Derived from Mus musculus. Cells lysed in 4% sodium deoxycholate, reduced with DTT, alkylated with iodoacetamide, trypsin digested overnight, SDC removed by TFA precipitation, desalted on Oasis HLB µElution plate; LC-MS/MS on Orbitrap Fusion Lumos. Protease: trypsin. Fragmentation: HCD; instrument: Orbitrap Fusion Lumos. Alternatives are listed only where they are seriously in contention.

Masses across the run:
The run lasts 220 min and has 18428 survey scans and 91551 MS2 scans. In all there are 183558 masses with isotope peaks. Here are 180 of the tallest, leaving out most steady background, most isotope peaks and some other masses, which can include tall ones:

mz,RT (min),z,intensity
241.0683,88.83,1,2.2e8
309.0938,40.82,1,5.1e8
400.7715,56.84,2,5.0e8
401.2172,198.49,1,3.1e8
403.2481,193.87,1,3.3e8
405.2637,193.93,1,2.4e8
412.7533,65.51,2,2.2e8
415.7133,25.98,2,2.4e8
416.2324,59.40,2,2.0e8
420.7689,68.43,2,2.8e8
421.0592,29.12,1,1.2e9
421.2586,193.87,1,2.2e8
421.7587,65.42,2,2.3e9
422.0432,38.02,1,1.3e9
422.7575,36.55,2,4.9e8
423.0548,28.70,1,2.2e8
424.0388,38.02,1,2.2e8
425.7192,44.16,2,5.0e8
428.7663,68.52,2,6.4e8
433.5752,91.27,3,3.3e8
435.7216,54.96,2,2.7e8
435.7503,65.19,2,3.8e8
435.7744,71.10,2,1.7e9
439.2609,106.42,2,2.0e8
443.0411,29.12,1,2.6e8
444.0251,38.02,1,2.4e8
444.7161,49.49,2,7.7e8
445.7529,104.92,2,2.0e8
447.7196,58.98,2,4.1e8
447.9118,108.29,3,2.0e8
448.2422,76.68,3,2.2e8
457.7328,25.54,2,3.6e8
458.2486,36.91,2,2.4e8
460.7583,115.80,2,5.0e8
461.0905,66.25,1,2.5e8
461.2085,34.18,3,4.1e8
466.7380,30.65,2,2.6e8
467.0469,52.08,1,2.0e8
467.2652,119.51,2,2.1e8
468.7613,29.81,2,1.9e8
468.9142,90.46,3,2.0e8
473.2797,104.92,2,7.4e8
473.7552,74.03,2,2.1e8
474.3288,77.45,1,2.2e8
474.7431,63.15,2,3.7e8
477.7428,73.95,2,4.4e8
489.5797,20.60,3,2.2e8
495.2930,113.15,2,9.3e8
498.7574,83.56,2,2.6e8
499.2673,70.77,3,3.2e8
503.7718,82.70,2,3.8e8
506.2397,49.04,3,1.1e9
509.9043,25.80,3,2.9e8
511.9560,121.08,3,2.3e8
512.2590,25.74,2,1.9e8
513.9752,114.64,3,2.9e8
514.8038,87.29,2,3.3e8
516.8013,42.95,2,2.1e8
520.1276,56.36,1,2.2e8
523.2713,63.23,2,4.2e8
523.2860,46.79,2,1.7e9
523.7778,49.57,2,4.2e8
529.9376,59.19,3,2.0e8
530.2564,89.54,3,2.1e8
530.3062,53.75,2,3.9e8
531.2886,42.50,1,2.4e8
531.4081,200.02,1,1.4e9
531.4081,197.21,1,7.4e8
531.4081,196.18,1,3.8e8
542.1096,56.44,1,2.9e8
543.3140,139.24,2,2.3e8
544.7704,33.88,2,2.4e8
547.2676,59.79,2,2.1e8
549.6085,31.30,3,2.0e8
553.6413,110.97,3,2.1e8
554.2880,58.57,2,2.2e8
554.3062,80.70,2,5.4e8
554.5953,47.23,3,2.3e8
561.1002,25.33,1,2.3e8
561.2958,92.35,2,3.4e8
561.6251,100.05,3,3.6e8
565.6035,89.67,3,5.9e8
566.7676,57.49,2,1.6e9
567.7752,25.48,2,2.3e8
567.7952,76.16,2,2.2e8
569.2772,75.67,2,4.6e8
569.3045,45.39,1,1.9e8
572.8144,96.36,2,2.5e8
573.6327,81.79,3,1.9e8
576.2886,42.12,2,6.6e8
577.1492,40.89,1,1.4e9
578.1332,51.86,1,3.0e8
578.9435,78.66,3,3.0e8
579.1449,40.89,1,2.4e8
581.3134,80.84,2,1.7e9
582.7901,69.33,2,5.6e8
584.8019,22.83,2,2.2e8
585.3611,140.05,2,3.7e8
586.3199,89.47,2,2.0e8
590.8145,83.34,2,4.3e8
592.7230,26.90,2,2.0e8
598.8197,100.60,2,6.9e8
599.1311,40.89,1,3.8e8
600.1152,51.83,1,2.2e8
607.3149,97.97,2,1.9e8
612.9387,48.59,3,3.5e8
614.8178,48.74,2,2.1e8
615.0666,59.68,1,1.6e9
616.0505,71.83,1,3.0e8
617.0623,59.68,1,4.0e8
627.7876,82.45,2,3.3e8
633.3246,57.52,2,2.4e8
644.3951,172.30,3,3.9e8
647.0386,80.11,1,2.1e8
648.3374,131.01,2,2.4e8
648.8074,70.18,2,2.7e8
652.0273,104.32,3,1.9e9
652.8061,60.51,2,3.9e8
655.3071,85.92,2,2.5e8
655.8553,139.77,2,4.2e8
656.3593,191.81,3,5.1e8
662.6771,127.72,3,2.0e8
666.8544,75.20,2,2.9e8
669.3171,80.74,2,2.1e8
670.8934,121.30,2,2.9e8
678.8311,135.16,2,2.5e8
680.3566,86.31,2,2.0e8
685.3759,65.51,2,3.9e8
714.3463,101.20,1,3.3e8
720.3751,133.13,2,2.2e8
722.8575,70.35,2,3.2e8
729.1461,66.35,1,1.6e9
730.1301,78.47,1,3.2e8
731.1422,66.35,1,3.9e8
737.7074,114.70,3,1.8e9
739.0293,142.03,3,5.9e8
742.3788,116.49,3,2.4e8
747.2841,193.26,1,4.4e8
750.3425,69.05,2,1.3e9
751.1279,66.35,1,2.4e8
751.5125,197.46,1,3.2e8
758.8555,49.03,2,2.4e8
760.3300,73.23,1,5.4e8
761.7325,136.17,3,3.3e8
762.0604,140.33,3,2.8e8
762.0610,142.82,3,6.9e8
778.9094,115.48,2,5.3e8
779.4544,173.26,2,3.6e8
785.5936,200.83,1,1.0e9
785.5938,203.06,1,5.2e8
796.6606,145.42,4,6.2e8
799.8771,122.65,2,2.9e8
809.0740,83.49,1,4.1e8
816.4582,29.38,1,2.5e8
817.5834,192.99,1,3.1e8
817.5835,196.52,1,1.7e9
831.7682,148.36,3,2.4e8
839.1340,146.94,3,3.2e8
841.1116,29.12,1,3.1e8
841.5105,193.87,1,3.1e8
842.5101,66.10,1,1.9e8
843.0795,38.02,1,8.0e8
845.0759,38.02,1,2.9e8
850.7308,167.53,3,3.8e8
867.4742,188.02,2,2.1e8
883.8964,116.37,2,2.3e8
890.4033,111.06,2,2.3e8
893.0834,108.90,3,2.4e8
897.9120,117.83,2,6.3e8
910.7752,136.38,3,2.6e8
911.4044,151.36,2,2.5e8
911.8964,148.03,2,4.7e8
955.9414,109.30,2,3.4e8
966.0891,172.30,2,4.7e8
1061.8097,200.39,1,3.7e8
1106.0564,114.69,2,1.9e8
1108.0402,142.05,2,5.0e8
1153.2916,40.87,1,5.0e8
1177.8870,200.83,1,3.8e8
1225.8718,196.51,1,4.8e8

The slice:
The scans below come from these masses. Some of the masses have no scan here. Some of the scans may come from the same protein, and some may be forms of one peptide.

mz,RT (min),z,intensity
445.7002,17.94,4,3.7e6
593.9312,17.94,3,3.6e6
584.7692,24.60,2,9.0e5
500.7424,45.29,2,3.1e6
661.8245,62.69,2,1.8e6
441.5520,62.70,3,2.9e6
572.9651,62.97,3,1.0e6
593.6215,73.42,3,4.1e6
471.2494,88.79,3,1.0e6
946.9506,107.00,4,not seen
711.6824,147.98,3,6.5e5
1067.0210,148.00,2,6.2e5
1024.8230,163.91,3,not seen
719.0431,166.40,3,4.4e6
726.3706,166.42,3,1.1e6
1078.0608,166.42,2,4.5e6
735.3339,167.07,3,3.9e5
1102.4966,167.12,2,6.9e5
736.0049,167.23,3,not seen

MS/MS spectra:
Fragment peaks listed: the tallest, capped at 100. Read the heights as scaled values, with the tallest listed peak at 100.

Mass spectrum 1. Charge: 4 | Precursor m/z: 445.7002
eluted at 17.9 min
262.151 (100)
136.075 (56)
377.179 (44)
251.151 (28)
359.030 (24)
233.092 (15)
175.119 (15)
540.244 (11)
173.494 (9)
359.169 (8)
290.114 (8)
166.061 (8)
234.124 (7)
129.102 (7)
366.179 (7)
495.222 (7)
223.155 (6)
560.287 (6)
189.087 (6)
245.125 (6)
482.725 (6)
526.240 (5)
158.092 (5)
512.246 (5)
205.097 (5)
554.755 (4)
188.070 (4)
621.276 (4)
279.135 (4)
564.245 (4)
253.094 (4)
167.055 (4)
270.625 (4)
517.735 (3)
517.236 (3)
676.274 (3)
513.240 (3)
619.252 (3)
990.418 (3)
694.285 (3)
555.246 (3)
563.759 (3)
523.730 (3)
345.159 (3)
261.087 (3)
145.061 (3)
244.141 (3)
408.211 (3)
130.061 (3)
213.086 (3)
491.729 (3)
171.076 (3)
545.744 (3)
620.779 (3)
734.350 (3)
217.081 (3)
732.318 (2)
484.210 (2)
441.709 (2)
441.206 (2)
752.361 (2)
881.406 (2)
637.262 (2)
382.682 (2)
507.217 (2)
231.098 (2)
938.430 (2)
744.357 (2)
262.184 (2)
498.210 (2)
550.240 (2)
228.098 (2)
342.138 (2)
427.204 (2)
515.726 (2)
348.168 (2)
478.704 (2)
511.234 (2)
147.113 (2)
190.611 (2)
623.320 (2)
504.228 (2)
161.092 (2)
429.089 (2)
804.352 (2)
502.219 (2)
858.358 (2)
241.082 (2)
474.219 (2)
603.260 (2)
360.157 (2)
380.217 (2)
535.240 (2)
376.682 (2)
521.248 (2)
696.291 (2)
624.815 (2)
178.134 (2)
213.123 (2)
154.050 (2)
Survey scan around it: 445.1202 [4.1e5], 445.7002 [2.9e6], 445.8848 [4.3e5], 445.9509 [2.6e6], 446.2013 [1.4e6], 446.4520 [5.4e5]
Fragment assignments: y1 +R (175.119), y2 +S (262.151), y3 +D (377.179), y4 +Y (540.244), y4++ (270.625), b2 +LH (251.151), b3 +D (366.179), b4 +E (495.222), b5 +K (623.320), b6 +E (752.361), b6++ (376.682), b7 +E (881.406), b7++ (441.206), b8++ +T (491.729), b9++ +S (535.240), b10++ +G (563.759), b11++ +N (620.779), y1-NH3 (158.092), y2-H2O (244.141), y2-NH3 (245.125), y3-H2O (359.169), y3-NH3 (360.157), y5-NH3 (637.262), y6-NH3 (694.285), b3-H2O (348.168), b6-H2O (734.350), b8-H2O++ (482.725), b9-H2O++ (526.240), b10-H2O++ (554.755), b10-NH3++ (555.246), a2 (223.155), internal-SG (145.061), internal-TS-CO (161.092), internal-TS-H2O (171.076), internal-TS (189.087), internal-ET-H2O (213.086), internal-ET (231.098), internal-HD (253.094), internal-DEKE (502.219), Imm-Y (136.075), b7++ isotope (441.709)
Shortlist:
1) LHDEKEETSGNYDSR, 99%
Source protein: Protein diaphanous homolog 1 (Diaph1, O08808)

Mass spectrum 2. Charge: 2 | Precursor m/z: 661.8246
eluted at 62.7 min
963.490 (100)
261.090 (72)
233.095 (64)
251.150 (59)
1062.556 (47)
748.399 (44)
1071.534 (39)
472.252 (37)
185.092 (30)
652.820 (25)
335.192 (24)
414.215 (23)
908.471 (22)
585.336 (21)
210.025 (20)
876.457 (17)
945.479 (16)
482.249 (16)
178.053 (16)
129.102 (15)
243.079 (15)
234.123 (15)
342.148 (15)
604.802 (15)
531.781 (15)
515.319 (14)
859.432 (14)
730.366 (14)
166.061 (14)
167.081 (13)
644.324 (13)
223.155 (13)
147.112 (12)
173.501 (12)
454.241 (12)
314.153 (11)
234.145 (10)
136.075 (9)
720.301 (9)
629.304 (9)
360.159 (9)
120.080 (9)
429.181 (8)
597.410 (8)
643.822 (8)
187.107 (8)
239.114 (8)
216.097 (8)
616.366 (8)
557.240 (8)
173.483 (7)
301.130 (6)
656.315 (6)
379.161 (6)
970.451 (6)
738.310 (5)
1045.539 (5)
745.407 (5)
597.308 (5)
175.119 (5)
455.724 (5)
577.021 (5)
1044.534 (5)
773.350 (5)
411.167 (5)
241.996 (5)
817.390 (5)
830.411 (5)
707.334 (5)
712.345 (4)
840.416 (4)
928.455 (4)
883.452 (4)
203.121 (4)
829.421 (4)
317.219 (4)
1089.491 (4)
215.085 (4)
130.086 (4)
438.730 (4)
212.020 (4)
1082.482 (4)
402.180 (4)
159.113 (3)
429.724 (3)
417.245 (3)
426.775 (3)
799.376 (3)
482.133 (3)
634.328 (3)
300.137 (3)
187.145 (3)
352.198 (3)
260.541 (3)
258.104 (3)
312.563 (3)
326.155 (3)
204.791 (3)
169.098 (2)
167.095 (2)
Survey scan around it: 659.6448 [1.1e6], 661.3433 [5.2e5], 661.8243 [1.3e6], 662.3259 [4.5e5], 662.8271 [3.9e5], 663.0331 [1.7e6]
Fragment assignments: y1 +K (147.112), y2 +S (234.145), y3 +T (335.192), y4 +H (472.252), y5 +L (585.336), y6 +Y (748.399), y7 +Q (876.457), y7++ (438.730), y8 +S (963.490), y8++ (482.249), y9 +V (1062.556), y9++ (531.781), y10++ +M (597.308), b2 +EM (261.090), b3 +V (360.159), b6 +SQY (738.310), y1-H2O (129.102), y1-NH3 (130.086), y4-H2O (454.241), y7-NH3 (859.432), y7-H2O++ (429.724), y8-H2O (945.479), y9-NH3 (1045.539), b2-H2O (243.079), b3-H2O (342.148), b4-H2O (429.181), b5-H2O (557.240), b6-H2O (720.301), b8-H2O (970.451), a2 (233.095), precursor-H2O++ (652.820), internal-VS-CO (159.113), internal-VS-H2O (169.098), internal-VS (187.107), internal-SQ (216.097), internal-LH-CO (223.155), internal-HT (239.114), internal-LH (251.150), internal-LHT (352.198), internal-SQY (379.161), internal-YLH (414.215), Imm-Y (136.075)
Shortlist:
1) EMVSQYLHTSK, 99%
Source protein: Protein diaphanous homolog 1 (Diaph1, O08808)

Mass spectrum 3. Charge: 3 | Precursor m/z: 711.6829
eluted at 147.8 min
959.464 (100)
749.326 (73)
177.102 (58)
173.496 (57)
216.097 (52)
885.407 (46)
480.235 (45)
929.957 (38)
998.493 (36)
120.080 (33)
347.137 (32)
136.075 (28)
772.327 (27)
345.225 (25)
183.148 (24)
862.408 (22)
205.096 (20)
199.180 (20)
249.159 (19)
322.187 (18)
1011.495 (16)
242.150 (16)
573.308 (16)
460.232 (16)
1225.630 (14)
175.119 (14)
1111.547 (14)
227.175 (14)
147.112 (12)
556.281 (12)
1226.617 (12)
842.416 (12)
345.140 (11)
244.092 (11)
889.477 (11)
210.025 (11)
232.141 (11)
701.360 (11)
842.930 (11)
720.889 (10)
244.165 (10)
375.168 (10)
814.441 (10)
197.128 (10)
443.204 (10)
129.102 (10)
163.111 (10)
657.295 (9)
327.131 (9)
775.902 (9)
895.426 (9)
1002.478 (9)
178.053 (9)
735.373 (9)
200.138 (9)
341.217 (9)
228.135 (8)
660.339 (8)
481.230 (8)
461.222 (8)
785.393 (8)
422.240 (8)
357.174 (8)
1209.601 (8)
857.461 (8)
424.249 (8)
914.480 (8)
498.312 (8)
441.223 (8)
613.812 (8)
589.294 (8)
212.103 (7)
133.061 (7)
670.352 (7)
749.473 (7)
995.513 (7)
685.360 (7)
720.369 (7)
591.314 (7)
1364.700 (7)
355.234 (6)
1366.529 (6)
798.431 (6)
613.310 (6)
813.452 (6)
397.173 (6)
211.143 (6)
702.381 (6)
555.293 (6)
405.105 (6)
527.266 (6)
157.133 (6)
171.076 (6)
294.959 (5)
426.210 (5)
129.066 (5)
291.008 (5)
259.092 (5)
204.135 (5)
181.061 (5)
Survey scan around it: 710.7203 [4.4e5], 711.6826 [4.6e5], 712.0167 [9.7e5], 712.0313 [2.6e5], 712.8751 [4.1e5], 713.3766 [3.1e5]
Fragment assignments: y1 +R (175.119), y2 +G (232.141), y3 +I (345.225), y5 +ED (589.294), y6 +C[Carbamidomethyl] (749.326), y6++ (375.168), y7 +I (862.408), y8 +P (959.464), y8++ (480.235), b2 +TN (216.097), b3 +M (347.137), b5 +LL (573.308), b6 +Q (701.360), b7 +L (814.441), b5-H2O (555.293), b5-NH3 (556.281), internal-LLQ (355.234), internal-QLD (357.174), internal-C[Carbamidomethyl]ED (405.105)
Shortlist:
1) TNMLLQLDGSTPIC[Carbamidomethyl]EDIGR, 99%
Source protein: Mitochondrial-processing peptidase subunit beta (Pmpcb, Q9CXT8)

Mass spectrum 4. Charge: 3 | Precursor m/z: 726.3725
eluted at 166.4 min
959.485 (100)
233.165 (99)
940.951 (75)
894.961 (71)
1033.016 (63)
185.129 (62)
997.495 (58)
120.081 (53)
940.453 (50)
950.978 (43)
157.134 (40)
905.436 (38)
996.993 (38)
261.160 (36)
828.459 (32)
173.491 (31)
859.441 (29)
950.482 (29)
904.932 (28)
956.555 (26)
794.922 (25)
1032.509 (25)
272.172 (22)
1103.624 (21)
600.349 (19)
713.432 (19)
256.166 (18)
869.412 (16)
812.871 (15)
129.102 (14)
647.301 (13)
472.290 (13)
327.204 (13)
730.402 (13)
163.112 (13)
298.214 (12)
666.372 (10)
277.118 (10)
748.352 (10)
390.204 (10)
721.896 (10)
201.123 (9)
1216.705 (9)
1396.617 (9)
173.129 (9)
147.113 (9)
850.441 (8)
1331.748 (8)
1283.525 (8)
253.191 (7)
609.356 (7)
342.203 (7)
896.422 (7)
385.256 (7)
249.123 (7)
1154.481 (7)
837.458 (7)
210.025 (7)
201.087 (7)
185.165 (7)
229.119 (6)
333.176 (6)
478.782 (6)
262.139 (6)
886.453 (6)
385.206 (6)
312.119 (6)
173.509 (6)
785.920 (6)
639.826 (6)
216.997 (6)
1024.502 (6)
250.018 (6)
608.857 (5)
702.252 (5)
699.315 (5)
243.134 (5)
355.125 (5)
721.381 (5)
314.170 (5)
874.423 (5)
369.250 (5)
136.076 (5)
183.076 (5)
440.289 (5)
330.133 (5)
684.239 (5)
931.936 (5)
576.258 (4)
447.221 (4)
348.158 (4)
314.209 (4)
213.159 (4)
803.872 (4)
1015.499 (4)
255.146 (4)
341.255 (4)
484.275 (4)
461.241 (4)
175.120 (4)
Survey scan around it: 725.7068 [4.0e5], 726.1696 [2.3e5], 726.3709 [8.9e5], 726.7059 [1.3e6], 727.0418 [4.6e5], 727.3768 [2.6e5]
Fragment assignments: y1 +K (147.113), y2 +D (262.139), y3 +A (333.176), y4 +N (447.221), y5 +E (576.258), y6 +A (647.301), y8 +NL (874.423), y10 +E[Cation:Na]E (1154.481), y11 +E (1283.525), y12 +L (1396.617), y13++ +V (748.352), y14++ +E (812.871), y15++ +L (869.412), y16++ +A (904.932), y17++ +A (940.453), y18++ +I (996.993), y19++ +A (1032.509), b2 +IA (185.129), b3 +I (298.214), b4 +A (369.250), b5 +A (440.289), y1-H2O (129.102), y14-H2O++ (803.872), y16-NH3++ (896.422), y17-NH3++ (931.936), a2 (157.134), a4 (341.255), internal-AIA (256.166), internal-ALE (314.170), internal-AIAA (327.204), internal-LEV (342.203), internal-AALE (385.206), y16++ isotope (905.436), y17++ isotope (940.951), y18++ isotope (997.495)
Shortlist:
1) IAIAALEVLEEENLAENADK, carrying a sodium ion in place of a proton (+21.982 Da) at an undetermined site, 90%
Source protein: Ornithine aminotransferase, mitochondrial (Oat, P29758)

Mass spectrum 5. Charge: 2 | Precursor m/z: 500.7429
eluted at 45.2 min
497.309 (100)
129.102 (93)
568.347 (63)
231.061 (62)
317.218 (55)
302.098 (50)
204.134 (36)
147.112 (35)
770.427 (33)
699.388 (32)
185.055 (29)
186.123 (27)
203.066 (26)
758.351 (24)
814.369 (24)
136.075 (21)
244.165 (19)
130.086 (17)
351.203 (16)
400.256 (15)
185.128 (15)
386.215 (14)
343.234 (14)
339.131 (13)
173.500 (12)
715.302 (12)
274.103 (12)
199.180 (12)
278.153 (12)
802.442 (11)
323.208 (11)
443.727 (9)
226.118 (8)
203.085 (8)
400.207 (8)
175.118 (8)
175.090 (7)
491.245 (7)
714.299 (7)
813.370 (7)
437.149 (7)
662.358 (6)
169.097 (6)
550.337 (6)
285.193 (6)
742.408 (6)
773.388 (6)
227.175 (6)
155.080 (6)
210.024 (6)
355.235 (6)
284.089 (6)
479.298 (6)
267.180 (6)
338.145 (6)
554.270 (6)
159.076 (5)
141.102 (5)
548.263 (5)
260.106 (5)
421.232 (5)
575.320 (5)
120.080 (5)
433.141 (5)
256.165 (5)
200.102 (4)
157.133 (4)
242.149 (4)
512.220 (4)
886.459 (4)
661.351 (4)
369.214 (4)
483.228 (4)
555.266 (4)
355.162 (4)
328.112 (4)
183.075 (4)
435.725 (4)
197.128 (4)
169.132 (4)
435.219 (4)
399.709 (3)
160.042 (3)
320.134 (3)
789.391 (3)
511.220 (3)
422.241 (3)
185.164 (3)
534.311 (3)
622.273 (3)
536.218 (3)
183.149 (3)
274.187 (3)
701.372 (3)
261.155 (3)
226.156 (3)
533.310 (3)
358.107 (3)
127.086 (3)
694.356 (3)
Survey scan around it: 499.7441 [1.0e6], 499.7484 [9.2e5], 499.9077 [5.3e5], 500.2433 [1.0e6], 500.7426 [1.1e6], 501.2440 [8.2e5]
Fragment assignments: y1 +K (147.112), y3 +PV (343.234), y4 +G (400.256), y5 +P (497.309), y6 +A (568.347), y7 +M (699.388), y8 +A (770.427), b2 +DD (231.061), b3 +A (302.098), b4 +M (433.141), y1-H2O (129.102), y1-NH3 (130.086), b3-H2O (284.089), a2 (203.066), a3 (274.103), internal-APG (226.118), internal-PGPV (351.203)
Shortlist:
1) DDAMAPGPVK, 99%
Source protein: Protein diaphanous homolog 1 (Diaph1, O08808)

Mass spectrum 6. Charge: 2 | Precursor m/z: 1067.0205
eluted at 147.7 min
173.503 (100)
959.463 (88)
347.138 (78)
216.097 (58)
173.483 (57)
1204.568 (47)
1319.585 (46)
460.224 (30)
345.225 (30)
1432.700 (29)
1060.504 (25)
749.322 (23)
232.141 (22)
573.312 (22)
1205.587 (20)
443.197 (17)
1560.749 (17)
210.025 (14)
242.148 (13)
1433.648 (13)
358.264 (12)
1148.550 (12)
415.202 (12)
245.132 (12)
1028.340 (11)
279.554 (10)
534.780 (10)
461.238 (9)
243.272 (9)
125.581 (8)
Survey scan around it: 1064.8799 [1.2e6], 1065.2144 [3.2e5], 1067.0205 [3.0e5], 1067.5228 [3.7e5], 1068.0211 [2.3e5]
Same neutral mass as scan 3, at another charge and at about the same time. Shared peaks include scan 3's b2, b3, b5, y2, y3, y6 and y8.
Fragment assignments: y2 +GR (232.141), y3 +I (345.225), y6 +C[Carbamidomethyl]ED (749.322), y8 +PI (959.463), y9 +T (1060.504), y11 +GS (1204.568), y12 +D (1319.585), y13 +L (1432.700), y14 +Q (1560.749), b2 +TN (216.097), b3 +M (347.138), b4 +L (460.224), b5 +L (573.312), b4-NH3 (443.197), internal-LQ (242.148), internal-ML (245.132)
Shortlist:
1) TNMLLQLDGSTPIC[Carbamidomethyl]EDIGR, 99%
Source protein: Mitochondrial-processing peptidase subunit beta (Pmpcb, Q9CXT8)

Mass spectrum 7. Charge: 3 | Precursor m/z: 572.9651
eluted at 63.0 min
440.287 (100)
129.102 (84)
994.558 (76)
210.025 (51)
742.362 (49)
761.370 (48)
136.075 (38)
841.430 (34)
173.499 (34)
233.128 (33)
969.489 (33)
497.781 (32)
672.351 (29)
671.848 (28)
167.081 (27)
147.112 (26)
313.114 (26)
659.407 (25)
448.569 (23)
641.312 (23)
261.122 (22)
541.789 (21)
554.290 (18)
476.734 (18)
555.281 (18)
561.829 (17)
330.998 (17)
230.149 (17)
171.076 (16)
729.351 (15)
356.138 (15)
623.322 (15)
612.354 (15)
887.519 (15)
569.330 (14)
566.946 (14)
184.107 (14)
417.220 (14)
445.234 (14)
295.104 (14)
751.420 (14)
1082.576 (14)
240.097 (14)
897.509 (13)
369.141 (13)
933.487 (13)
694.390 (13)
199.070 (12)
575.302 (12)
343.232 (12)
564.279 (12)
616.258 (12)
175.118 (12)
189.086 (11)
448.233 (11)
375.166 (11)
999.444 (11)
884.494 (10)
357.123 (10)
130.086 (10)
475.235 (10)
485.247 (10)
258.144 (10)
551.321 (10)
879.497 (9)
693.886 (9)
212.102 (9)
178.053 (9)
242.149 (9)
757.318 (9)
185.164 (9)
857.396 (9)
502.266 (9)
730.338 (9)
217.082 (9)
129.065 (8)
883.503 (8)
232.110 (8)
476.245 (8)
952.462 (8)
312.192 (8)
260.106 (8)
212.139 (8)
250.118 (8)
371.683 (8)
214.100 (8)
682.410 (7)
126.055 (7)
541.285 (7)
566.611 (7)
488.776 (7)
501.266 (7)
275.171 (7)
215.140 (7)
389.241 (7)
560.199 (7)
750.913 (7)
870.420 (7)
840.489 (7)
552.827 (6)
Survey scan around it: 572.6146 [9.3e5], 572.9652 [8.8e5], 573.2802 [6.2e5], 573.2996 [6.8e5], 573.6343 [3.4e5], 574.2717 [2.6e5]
Fragment assignments: y1 +K (147.112), y3 +PV (343.232), y4 +P (440.287), y5 +E (569.330), y6 +L (682.410), y8 +GT (840.489), y9 +G (897.509), y10 +P (994.558), y10++ (497.781), y11++ +K (561.829), y12++ +T (612.354), y13++ +Y (693.886), y14++ +N (750.913), b2 +ES (217.082), y1-H2O (129.102), y1-NH3 (130.086), y5-H2O (551.321), y9-H2O (879.497), y10-H2O++ (488.776), y11-H2O++ (552.827), b2-H2O (199.070), b3-H2O (313.114), a2 (189.086), internal-PGG (212.102), internal-PGGTLE (555.281), Imm-Y (136.075), y13++ isotope (694.390)
Shortlist:
1) ESNYTKPGGTLEPPVK, 99%
Source protein: Deaminated glutathione amidase (Nit1, Q8VDK1)
Another precursor seems to contribute: QMNPYIQVTSHQNR, 3+, precursor 572.62. Ions: y1 (175.118), b2 (260.106), y3 (417.220), y5 (641.312), y6 (742.362), y7 (841.430), y8 (969.489), y9 (1082.576)

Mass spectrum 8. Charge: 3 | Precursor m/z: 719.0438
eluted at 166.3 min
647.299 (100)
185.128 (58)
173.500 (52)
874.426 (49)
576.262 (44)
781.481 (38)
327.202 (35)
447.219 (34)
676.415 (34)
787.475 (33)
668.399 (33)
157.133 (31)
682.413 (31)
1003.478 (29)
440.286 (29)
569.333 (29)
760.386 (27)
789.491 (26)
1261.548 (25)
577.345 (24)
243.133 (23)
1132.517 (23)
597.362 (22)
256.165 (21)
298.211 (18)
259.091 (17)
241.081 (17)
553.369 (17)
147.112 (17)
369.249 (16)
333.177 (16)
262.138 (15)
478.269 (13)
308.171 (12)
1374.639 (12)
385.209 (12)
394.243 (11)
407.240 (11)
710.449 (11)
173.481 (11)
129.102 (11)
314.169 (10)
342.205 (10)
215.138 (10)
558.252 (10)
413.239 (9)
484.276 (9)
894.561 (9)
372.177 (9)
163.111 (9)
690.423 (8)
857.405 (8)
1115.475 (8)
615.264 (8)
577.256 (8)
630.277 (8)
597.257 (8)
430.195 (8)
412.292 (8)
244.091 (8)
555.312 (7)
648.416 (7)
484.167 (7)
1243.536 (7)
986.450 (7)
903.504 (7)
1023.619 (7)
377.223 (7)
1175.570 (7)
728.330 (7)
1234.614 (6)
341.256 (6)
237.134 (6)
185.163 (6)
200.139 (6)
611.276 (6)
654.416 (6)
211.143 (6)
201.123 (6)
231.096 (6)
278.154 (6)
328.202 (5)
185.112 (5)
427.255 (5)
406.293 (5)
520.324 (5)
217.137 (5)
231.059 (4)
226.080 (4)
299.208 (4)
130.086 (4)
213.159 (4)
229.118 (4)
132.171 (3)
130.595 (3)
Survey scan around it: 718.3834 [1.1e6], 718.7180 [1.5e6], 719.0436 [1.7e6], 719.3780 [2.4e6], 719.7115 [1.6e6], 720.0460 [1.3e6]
Against scan 4, the neutral mass is about 21.99 Da lighter. Shared peaks include scan 4's b5, y1, y2, y3, y4, y5, y6 and y8. Shifted by that mass: that scan's y10 to 1132.517, y11 to 1261.548, y12 to 1374.639.
Fragment assignments: y1 +K (147.112), y2 +D (262.138), y3 +A (333.177), y4 +N (447.219), y5 +E (576.262), y6 +A (647.299), y7 +L (760.386), y8 +N (874.426), y9 +E (1003.478), y10 +E (1132.517), y11 +E (1261.548), y12 +L (1374.639), b2 +IA (185.128), b3 +I (298.211), b4 +A (369.249), b5 +A (440.286), b6 +L (553.369), b7 +E (682.413), b8 +V (781.481), b9 +L (894.561), b10 +E (1023.619), y1-H2O (129.102), y1-NH3 (130.086), y4-NH3 (430.195), y5-H2O (558.252), y6-NH3 (630.277), y7-NH3++ (372.177), y8-NH3 (857.405), y9-NH3 (986.450), y10-NH3 (1115.475), y11-H2O (1243.536), a2 (157.133), a4 (341.256), a5 (412.292), a7 (654.416), internal-VL-CO (185.163), internal-EV-CO (201.123), internal-VL (213.159), internal-LE-CO (215.138), internal-EN-H2O (226.080), internal-EV (229.118), internal-EE-CO (231.096), internal-EE-H2O (241.081), internal-LE (243.133), internal-EN (244.091), internal-AIA (256.165), internal-EE (259.091), internal-ALE (314.169), internal-AIAA (327.202), internal-LEV (342.205), internal-AALE (385.209), internal-ALEV (413.239)
Shortlist:
1) IAIAALEVLEEENLAENADK, 99%
Source protein: Ornithine aminotransferase, mitochondrial (Oat, P29758)

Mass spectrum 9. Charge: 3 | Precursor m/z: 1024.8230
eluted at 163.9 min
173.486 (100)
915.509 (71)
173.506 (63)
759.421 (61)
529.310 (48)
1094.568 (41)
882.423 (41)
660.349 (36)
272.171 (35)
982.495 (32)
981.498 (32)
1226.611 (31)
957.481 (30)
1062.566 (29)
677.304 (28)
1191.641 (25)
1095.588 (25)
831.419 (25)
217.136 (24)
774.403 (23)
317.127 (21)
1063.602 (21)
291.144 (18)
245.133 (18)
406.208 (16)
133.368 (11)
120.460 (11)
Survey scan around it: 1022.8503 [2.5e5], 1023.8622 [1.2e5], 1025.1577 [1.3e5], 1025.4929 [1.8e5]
Fragment assignments: y2 +PR (272.171), y5 +GTV (529.310), y6 +M (660.349), y7 +V (759.421), y9 +GV (915.509), y10 +F (1062.566), b2 +ML (245.133), b7 (831.419), b11++ (677.304), a2 (217.136)
Shortlist:
1) MLSELKEEYDDLAESEQFGVVMGTVPR, 90%
Source protein: Protein diaphanous homolog 1 (Diaph1, O08808)

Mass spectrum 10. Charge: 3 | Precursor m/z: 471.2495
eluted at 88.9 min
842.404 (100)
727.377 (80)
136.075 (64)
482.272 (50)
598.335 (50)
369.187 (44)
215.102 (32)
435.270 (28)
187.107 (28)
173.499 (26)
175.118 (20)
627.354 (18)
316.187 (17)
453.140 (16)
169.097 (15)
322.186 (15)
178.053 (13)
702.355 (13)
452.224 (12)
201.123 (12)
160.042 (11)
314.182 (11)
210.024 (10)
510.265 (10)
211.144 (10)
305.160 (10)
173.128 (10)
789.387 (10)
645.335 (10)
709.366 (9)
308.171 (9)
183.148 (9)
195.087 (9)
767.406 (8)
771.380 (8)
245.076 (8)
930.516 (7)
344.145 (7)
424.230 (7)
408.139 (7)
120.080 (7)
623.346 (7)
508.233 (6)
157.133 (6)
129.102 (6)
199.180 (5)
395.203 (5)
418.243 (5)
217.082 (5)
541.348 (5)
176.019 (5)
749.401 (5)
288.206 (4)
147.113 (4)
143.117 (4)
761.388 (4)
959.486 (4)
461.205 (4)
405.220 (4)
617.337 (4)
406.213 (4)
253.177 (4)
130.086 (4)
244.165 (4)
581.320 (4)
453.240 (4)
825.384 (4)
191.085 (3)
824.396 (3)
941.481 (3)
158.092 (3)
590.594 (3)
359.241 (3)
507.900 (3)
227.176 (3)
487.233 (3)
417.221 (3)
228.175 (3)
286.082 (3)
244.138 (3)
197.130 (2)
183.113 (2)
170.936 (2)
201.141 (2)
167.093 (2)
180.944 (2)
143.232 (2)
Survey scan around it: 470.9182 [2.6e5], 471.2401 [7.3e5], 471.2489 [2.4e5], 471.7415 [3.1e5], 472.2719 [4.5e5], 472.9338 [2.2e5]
Fragment assignments: y3 +PLS (316.187), y4 +H (453.240), y5 +G (510.265), y6 +L (623.346), y8 +GS (767.406), b3 +RPD (369.187), b4 +L (482.272), b5 +Y (645.335), b6 +G (702.355), b7 +S (789.387), b9 +LG (959.486), y2-H2O (201.123), y8-H2O (749.401), b7-H2O (771.380), b9-H2O (941.481), a5 (617.337), a7 (761.388), internal-LGH (308.171), internal-SLGH (395.203), Imm-Y (136.075)
Shortlist:
1) RPDLYGSLGHPLS, 99%
Source protein: Deaminated glutathione amidase (Nit1, Q8VDK1)
Another precursor seems to contribute: VDEYLFR, 2+, precursor 471.24. Ions: y1 (175.118), b2 (215.102), y2 (322.186), b3 (344.145), y3 (435.270), y4 (598.335), y5 (727.377), y6 (842.404)

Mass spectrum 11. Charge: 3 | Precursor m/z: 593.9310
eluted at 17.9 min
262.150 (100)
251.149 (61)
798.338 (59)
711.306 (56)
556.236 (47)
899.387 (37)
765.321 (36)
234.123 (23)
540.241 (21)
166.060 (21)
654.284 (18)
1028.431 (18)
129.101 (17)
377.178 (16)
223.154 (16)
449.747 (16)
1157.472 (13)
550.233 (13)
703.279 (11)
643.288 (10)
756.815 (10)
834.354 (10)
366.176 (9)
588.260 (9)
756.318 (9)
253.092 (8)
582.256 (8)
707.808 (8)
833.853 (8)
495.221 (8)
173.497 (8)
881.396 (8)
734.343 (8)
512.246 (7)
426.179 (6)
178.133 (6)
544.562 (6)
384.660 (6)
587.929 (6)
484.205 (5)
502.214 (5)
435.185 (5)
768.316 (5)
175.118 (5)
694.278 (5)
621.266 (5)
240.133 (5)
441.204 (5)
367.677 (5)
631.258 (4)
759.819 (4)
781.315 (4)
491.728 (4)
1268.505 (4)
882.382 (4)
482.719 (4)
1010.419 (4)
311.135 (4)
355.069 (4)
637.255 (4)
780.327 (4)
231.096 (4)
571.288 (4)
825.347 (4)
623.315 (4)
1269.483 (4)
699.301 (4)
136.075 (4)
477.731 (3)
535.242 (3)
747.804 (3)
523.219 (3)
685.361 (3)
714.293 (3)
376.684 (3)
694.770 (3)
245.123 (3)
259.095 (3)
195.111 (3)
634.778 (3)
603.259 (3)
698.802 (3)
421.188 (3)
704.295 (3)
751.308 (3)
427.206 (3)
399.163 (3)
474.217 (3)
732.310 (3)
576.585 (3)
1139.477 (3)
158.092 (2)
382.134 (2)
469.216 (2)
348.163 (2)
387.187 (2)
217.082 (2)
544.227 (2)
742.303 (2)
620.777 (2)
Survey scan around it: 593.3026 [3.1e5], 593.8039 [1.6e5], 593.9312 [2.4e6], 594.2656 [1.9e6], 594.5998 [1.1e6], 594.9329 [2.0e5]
Same neutral mass as scan 1, at another charge and at about the same time. Recurring here: scan 1's b7++, b8++, b9++, b11++, y1, y2, y3 and y4.
Fragment assignments: y1 +R (175.118), y2 +S (262.150), y3 +D (377.178), y4 +Y (540.241), y5 +N (654.284), y6 +G (711.306), y7 +S (798.338), y8 +T (899.387), y9 +E (1028.431), y10 +E (1157.472), y11++ +K (643.288), y12++ +E (707.808), y13++ +D (765.321), y14++ +H (833.853), y14+++ (556.236), b2 +LH (251.149), b3 +D (366.176), b4 +E (495.221), b5 +K (623.315), b6++ +E (376.684), b7 +E (881.396), b7++ (441.204), b8++ +T (491.728), b9++ +S (535.242), b11++ +GN (620.777), b13++ +YD (759.819), y1-NH3 (158.092), y2-NH3 (245.123), y4-NH3 (523.219), y5-NH3 (637.255), y6-NH3 (694.278), y7-H2O (780.327), y7-NH3 (781.315), y9-H2O (1010.419), y11-NH3++ (634.778), y12-H2O++ (698.802), y12-NH3++ (699.301), y13-H2O++ (756.318), y13-NH3++ (756.815), b3-H2O (348.163), b6-H2O (734.343), b6-H2O++ (367.677), b8-H2O++ (482.719), b13-NH3++ (751.308), a2 (223.154), precursor-H2O+++ (587.929), precursor-NH3+++ (588.260), internal-ET (231.096), internal-HD (253.092), internal-HDE (382.134), internal-EKE (387.187), internal-DEKE (502.214), Imm-Y (136.075), y14++ isotope (834.354)
Shortlist:
1) LHDEKEETSGNYDSR, 99%
Source protein: Protein diaphanous homolog 1 (Diaph1, O08808)

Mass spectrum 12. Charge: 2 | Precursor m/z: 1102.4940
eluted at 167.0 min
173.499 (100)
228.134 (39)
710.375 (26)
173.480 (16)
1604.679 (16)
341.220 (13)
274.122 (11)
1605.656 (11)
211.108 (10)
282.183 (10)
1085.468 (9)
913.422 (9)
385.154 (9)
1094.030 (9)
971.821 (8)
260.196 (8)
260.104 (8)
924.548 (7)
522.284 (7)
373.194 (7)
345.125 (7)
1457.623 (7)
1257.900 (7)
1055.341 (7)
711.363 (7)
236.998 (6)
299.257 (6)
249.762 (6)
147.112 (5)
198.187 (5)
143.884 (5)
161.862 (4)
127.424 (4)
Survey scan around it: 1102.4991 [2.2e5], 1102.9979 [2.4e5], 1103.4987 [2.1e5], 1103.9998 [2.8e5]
Fragment assignments: y1 +K (147.112), y2 +L (260.196), y4 +FD (522.284), y7 +EDF (913.422), y9 +GD (1085.468), y12 +DEQ (1457.623), y13 +F (1604.679), b2 +VQ (228.134), b3 +L (341.220), b2-NH3 (211.108)
Shortlist:
1) VQLC[Carbamidomethyl]VFDEQGDEDFFDLK, 99%
Source protein: Protein diaphanous homolog 1 (Diaph1, O08808)

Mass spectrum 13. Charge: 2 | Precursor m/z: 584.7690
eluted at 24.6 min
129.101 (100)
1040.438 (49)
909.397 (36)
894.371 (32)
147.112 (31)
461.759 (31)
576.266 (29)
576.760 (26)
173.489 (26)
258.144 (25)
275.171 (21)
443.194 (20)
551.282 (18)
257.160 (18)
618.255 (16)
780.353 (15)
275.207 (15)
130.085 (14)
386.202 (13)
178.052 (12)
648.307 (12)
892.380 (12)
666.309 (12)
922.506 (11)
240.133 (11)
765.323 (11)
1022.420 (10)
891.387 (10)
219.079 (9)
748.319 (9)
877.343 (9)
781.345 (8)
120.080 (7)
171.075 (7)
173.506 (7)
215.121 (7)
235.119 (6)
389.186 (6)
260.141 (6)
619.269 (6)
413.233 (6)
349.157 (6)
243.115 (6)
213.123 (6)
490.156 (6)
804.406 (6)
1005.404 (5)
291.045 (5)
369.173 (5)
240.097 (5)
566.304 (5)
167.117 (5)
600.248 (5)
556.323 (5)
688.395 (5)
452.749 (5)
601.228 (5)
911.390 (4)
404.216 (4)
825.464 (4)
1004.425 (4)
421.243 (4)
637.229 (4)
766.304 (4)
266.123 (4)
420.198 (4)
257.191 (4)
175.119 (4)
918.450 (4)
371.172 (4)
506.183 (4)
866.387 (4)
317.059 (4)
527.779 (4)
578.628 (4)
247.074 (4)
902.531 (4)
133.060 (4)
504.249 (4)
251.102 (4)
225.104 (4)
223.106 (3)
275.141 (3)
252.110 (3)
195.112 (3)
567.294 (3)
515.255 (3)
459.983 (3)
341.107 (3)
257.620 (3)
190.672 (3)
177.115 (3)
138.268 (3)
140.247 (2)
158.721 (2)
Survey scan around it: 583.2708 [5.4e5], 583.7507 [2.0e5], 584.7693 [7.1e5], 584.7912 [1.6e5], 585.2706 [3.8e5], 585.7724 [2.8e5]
Fragment assignments: y1 +K (147.112), y2 +Q (275.171), y3 +E (404.216), y4 +F (551.282), y5 +D (666.309), y6 +N (780.353), y7 +E (909.397), y8 +M (1040.438), b2 +KM (260.141), b3 +E (389.186), b5 +ND (618.255), b6 +F (765.323), b7 +E (894.371), b8 +Q (1022.420), y1-H2O (129.101), y1-NH3 (130.085), y2-H2O (257.160), y2-NH3 (258.144), y3-H2O (386.202), y5-H2O (648.307), y7-H2O (891.387), y7-NH3 (892.380), b2-NH3 (243.115), b3-H2O (371.172), b5-H2O (600.248), b5-NH3 (601.228), b7-NH3 (877.343), b8-H2O (1004.425), b8-NH3 (1005.404), precursor-NH3++ (576.266), Imm-F (120.080)
Shortlist:
1) KMENDFEQK, 99%
Source protein: Protein diaphanous homolog 1 (Diaph1, O08808)

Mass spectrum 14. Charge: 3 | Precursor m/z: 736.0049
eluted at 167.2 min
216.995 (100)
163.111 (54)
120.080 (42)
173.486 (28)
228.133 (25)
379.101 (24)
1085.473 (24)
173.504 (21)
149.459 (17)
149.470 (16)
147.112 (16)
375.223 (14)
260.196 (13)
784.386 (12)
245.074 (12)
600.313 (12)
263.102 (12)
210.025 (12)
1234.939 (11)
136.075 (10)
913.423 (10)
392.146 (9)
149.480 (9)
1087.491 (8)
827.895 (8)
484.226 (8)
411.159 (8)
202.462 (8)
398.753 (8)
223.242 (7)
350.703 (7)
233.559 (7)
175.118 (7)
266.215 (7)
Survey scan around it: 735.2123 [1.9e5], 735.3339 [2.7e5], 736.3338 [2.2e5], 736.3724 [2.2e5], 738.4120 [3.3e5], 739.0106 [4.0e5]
Fragment assignments: y1 +K (147.112), y2 +L (260.196), y3 +D (375.223), y6 +DFF (784.386), y7 +E (913.423), y9 +GD (1085.473), b2 +VQ (228.133), b5 +LC[Carbamidomethyl]V (600.313), b4-NH3 (484.226), internal-FDE (392.146), Imm-F (120.080)
Shortlist:
1) VQLC[Carbamidomethyl]VFDEQGDEDFFDLK at M+2, 90%
Source protein: Protein diaphanous homolog 1 (Diaph1, O08808)

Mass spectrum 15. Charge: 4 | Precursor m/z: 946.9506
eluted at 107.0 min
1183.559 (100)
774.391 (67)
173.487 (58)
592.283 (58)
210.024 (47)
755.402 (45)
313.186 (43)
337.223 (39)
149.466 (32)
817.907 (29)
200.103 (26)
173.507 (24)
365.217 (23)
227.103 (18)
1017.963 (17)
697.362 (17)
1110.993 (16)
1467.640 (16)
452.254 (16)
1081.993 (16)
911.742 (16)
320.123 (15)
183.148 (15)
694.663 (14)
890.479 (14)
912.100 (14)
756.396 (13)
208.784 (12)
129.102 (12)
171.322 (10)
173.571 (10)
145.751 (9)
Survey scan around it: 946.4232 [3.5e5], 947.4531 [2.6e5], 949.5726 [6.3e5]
Fragment assignments: y7 (755.402), y11 (1183.559), y11++ (592.283), y13++ +PI (697.362), y15++ +PG (774.391), y16++ +S (817.907), b2 +QA (200.103), b3 +I (313.186), b19-NH3++ (1017.963), b21-NH3++ (1110.993), internal-PE (227.103), internal-PGPI (365.217)
Shortlist:
1) QAIPESEAEDQERDPPSATVSPGPIPESDPADLSPR, 60%
Source protein: Protein MTSS 1 (Mtss1, Q8R1S4), if the peptide is right

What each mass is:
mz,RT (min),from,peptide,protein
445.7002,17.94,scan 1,LHDEKEETSGNYDSR,Diaph1
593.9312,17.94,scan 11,LHDEKEETSGNYDSR,Diaph1
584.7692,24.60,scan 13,KMENDFEQK,Diaph1
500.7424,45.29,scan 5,DDAMAPGPVK,Diaph1
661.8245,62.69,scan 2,EMVSQYLHTSK,Diaph1
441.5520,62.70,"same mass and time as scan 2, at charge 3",EMVSQYLHTSK,Diaph1
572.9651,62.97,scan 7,ESNYTKPGGTLEPPVK,Nit1
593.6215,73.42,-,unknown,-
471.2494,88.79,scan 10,RPDLYGSLGHPLS,Nit1
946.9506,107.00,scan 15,QAIPESEAEDQERDPPSATVSPGPIPESDPADLSPR (uncertain),"Mtss1, if the peptide is right"
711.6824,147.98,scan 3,TNMLLQLDGSTPIC[Carbamidomethyl]EDIGR,Pmpcb
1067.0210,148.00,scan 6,TNMLLQLDGSTPIC[Carbamidomethyl]EDIGR,Pmpcb
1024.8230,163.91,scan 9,MLSELKEEYDDLAESEQFGVVMGTVPR,Diaph1
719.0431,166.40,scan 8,IAIAALEVLEEENLAENADK,Oat
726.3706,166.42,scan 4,"IAIAALEVLEEENLAENADK, carrying a sodium ion in place of a proton (+21.982 Da) at an undetermined site",Oat
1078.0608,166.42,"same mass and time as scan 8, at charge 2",IAIAALEVLEEENLAENADK,Oat
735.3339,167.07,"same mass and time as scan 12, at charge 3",VQLC[Carbamidomethyl]VFDEQGDEDFFDLK,Diaph1
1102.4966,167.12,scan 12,VQLC[Carbamidomethyl]VFDEQGDEDFFDLK,Diaph1
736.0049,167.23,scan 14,VQLC[Carbamidomethyl]VFDEQGDEDFFDLK at M+2,Diaph1

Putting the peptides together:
- Scans 1, 2, 5, 9, 11, 12, 13 and 14: 6 peptides of Protein diaphanous homolog 1 (Diaph1, O08808). These scans cover residues 114-124, 189-203, 351-368, 495-503, 889-915 and 1223-1232 of its 1255 residues.
- Scans 7 and 10: 2 peptides of Deaminated glutathione amidase (Nit1, Q8VDK1). These scans cover residues 173-188 and 311-323 of its 323 residues.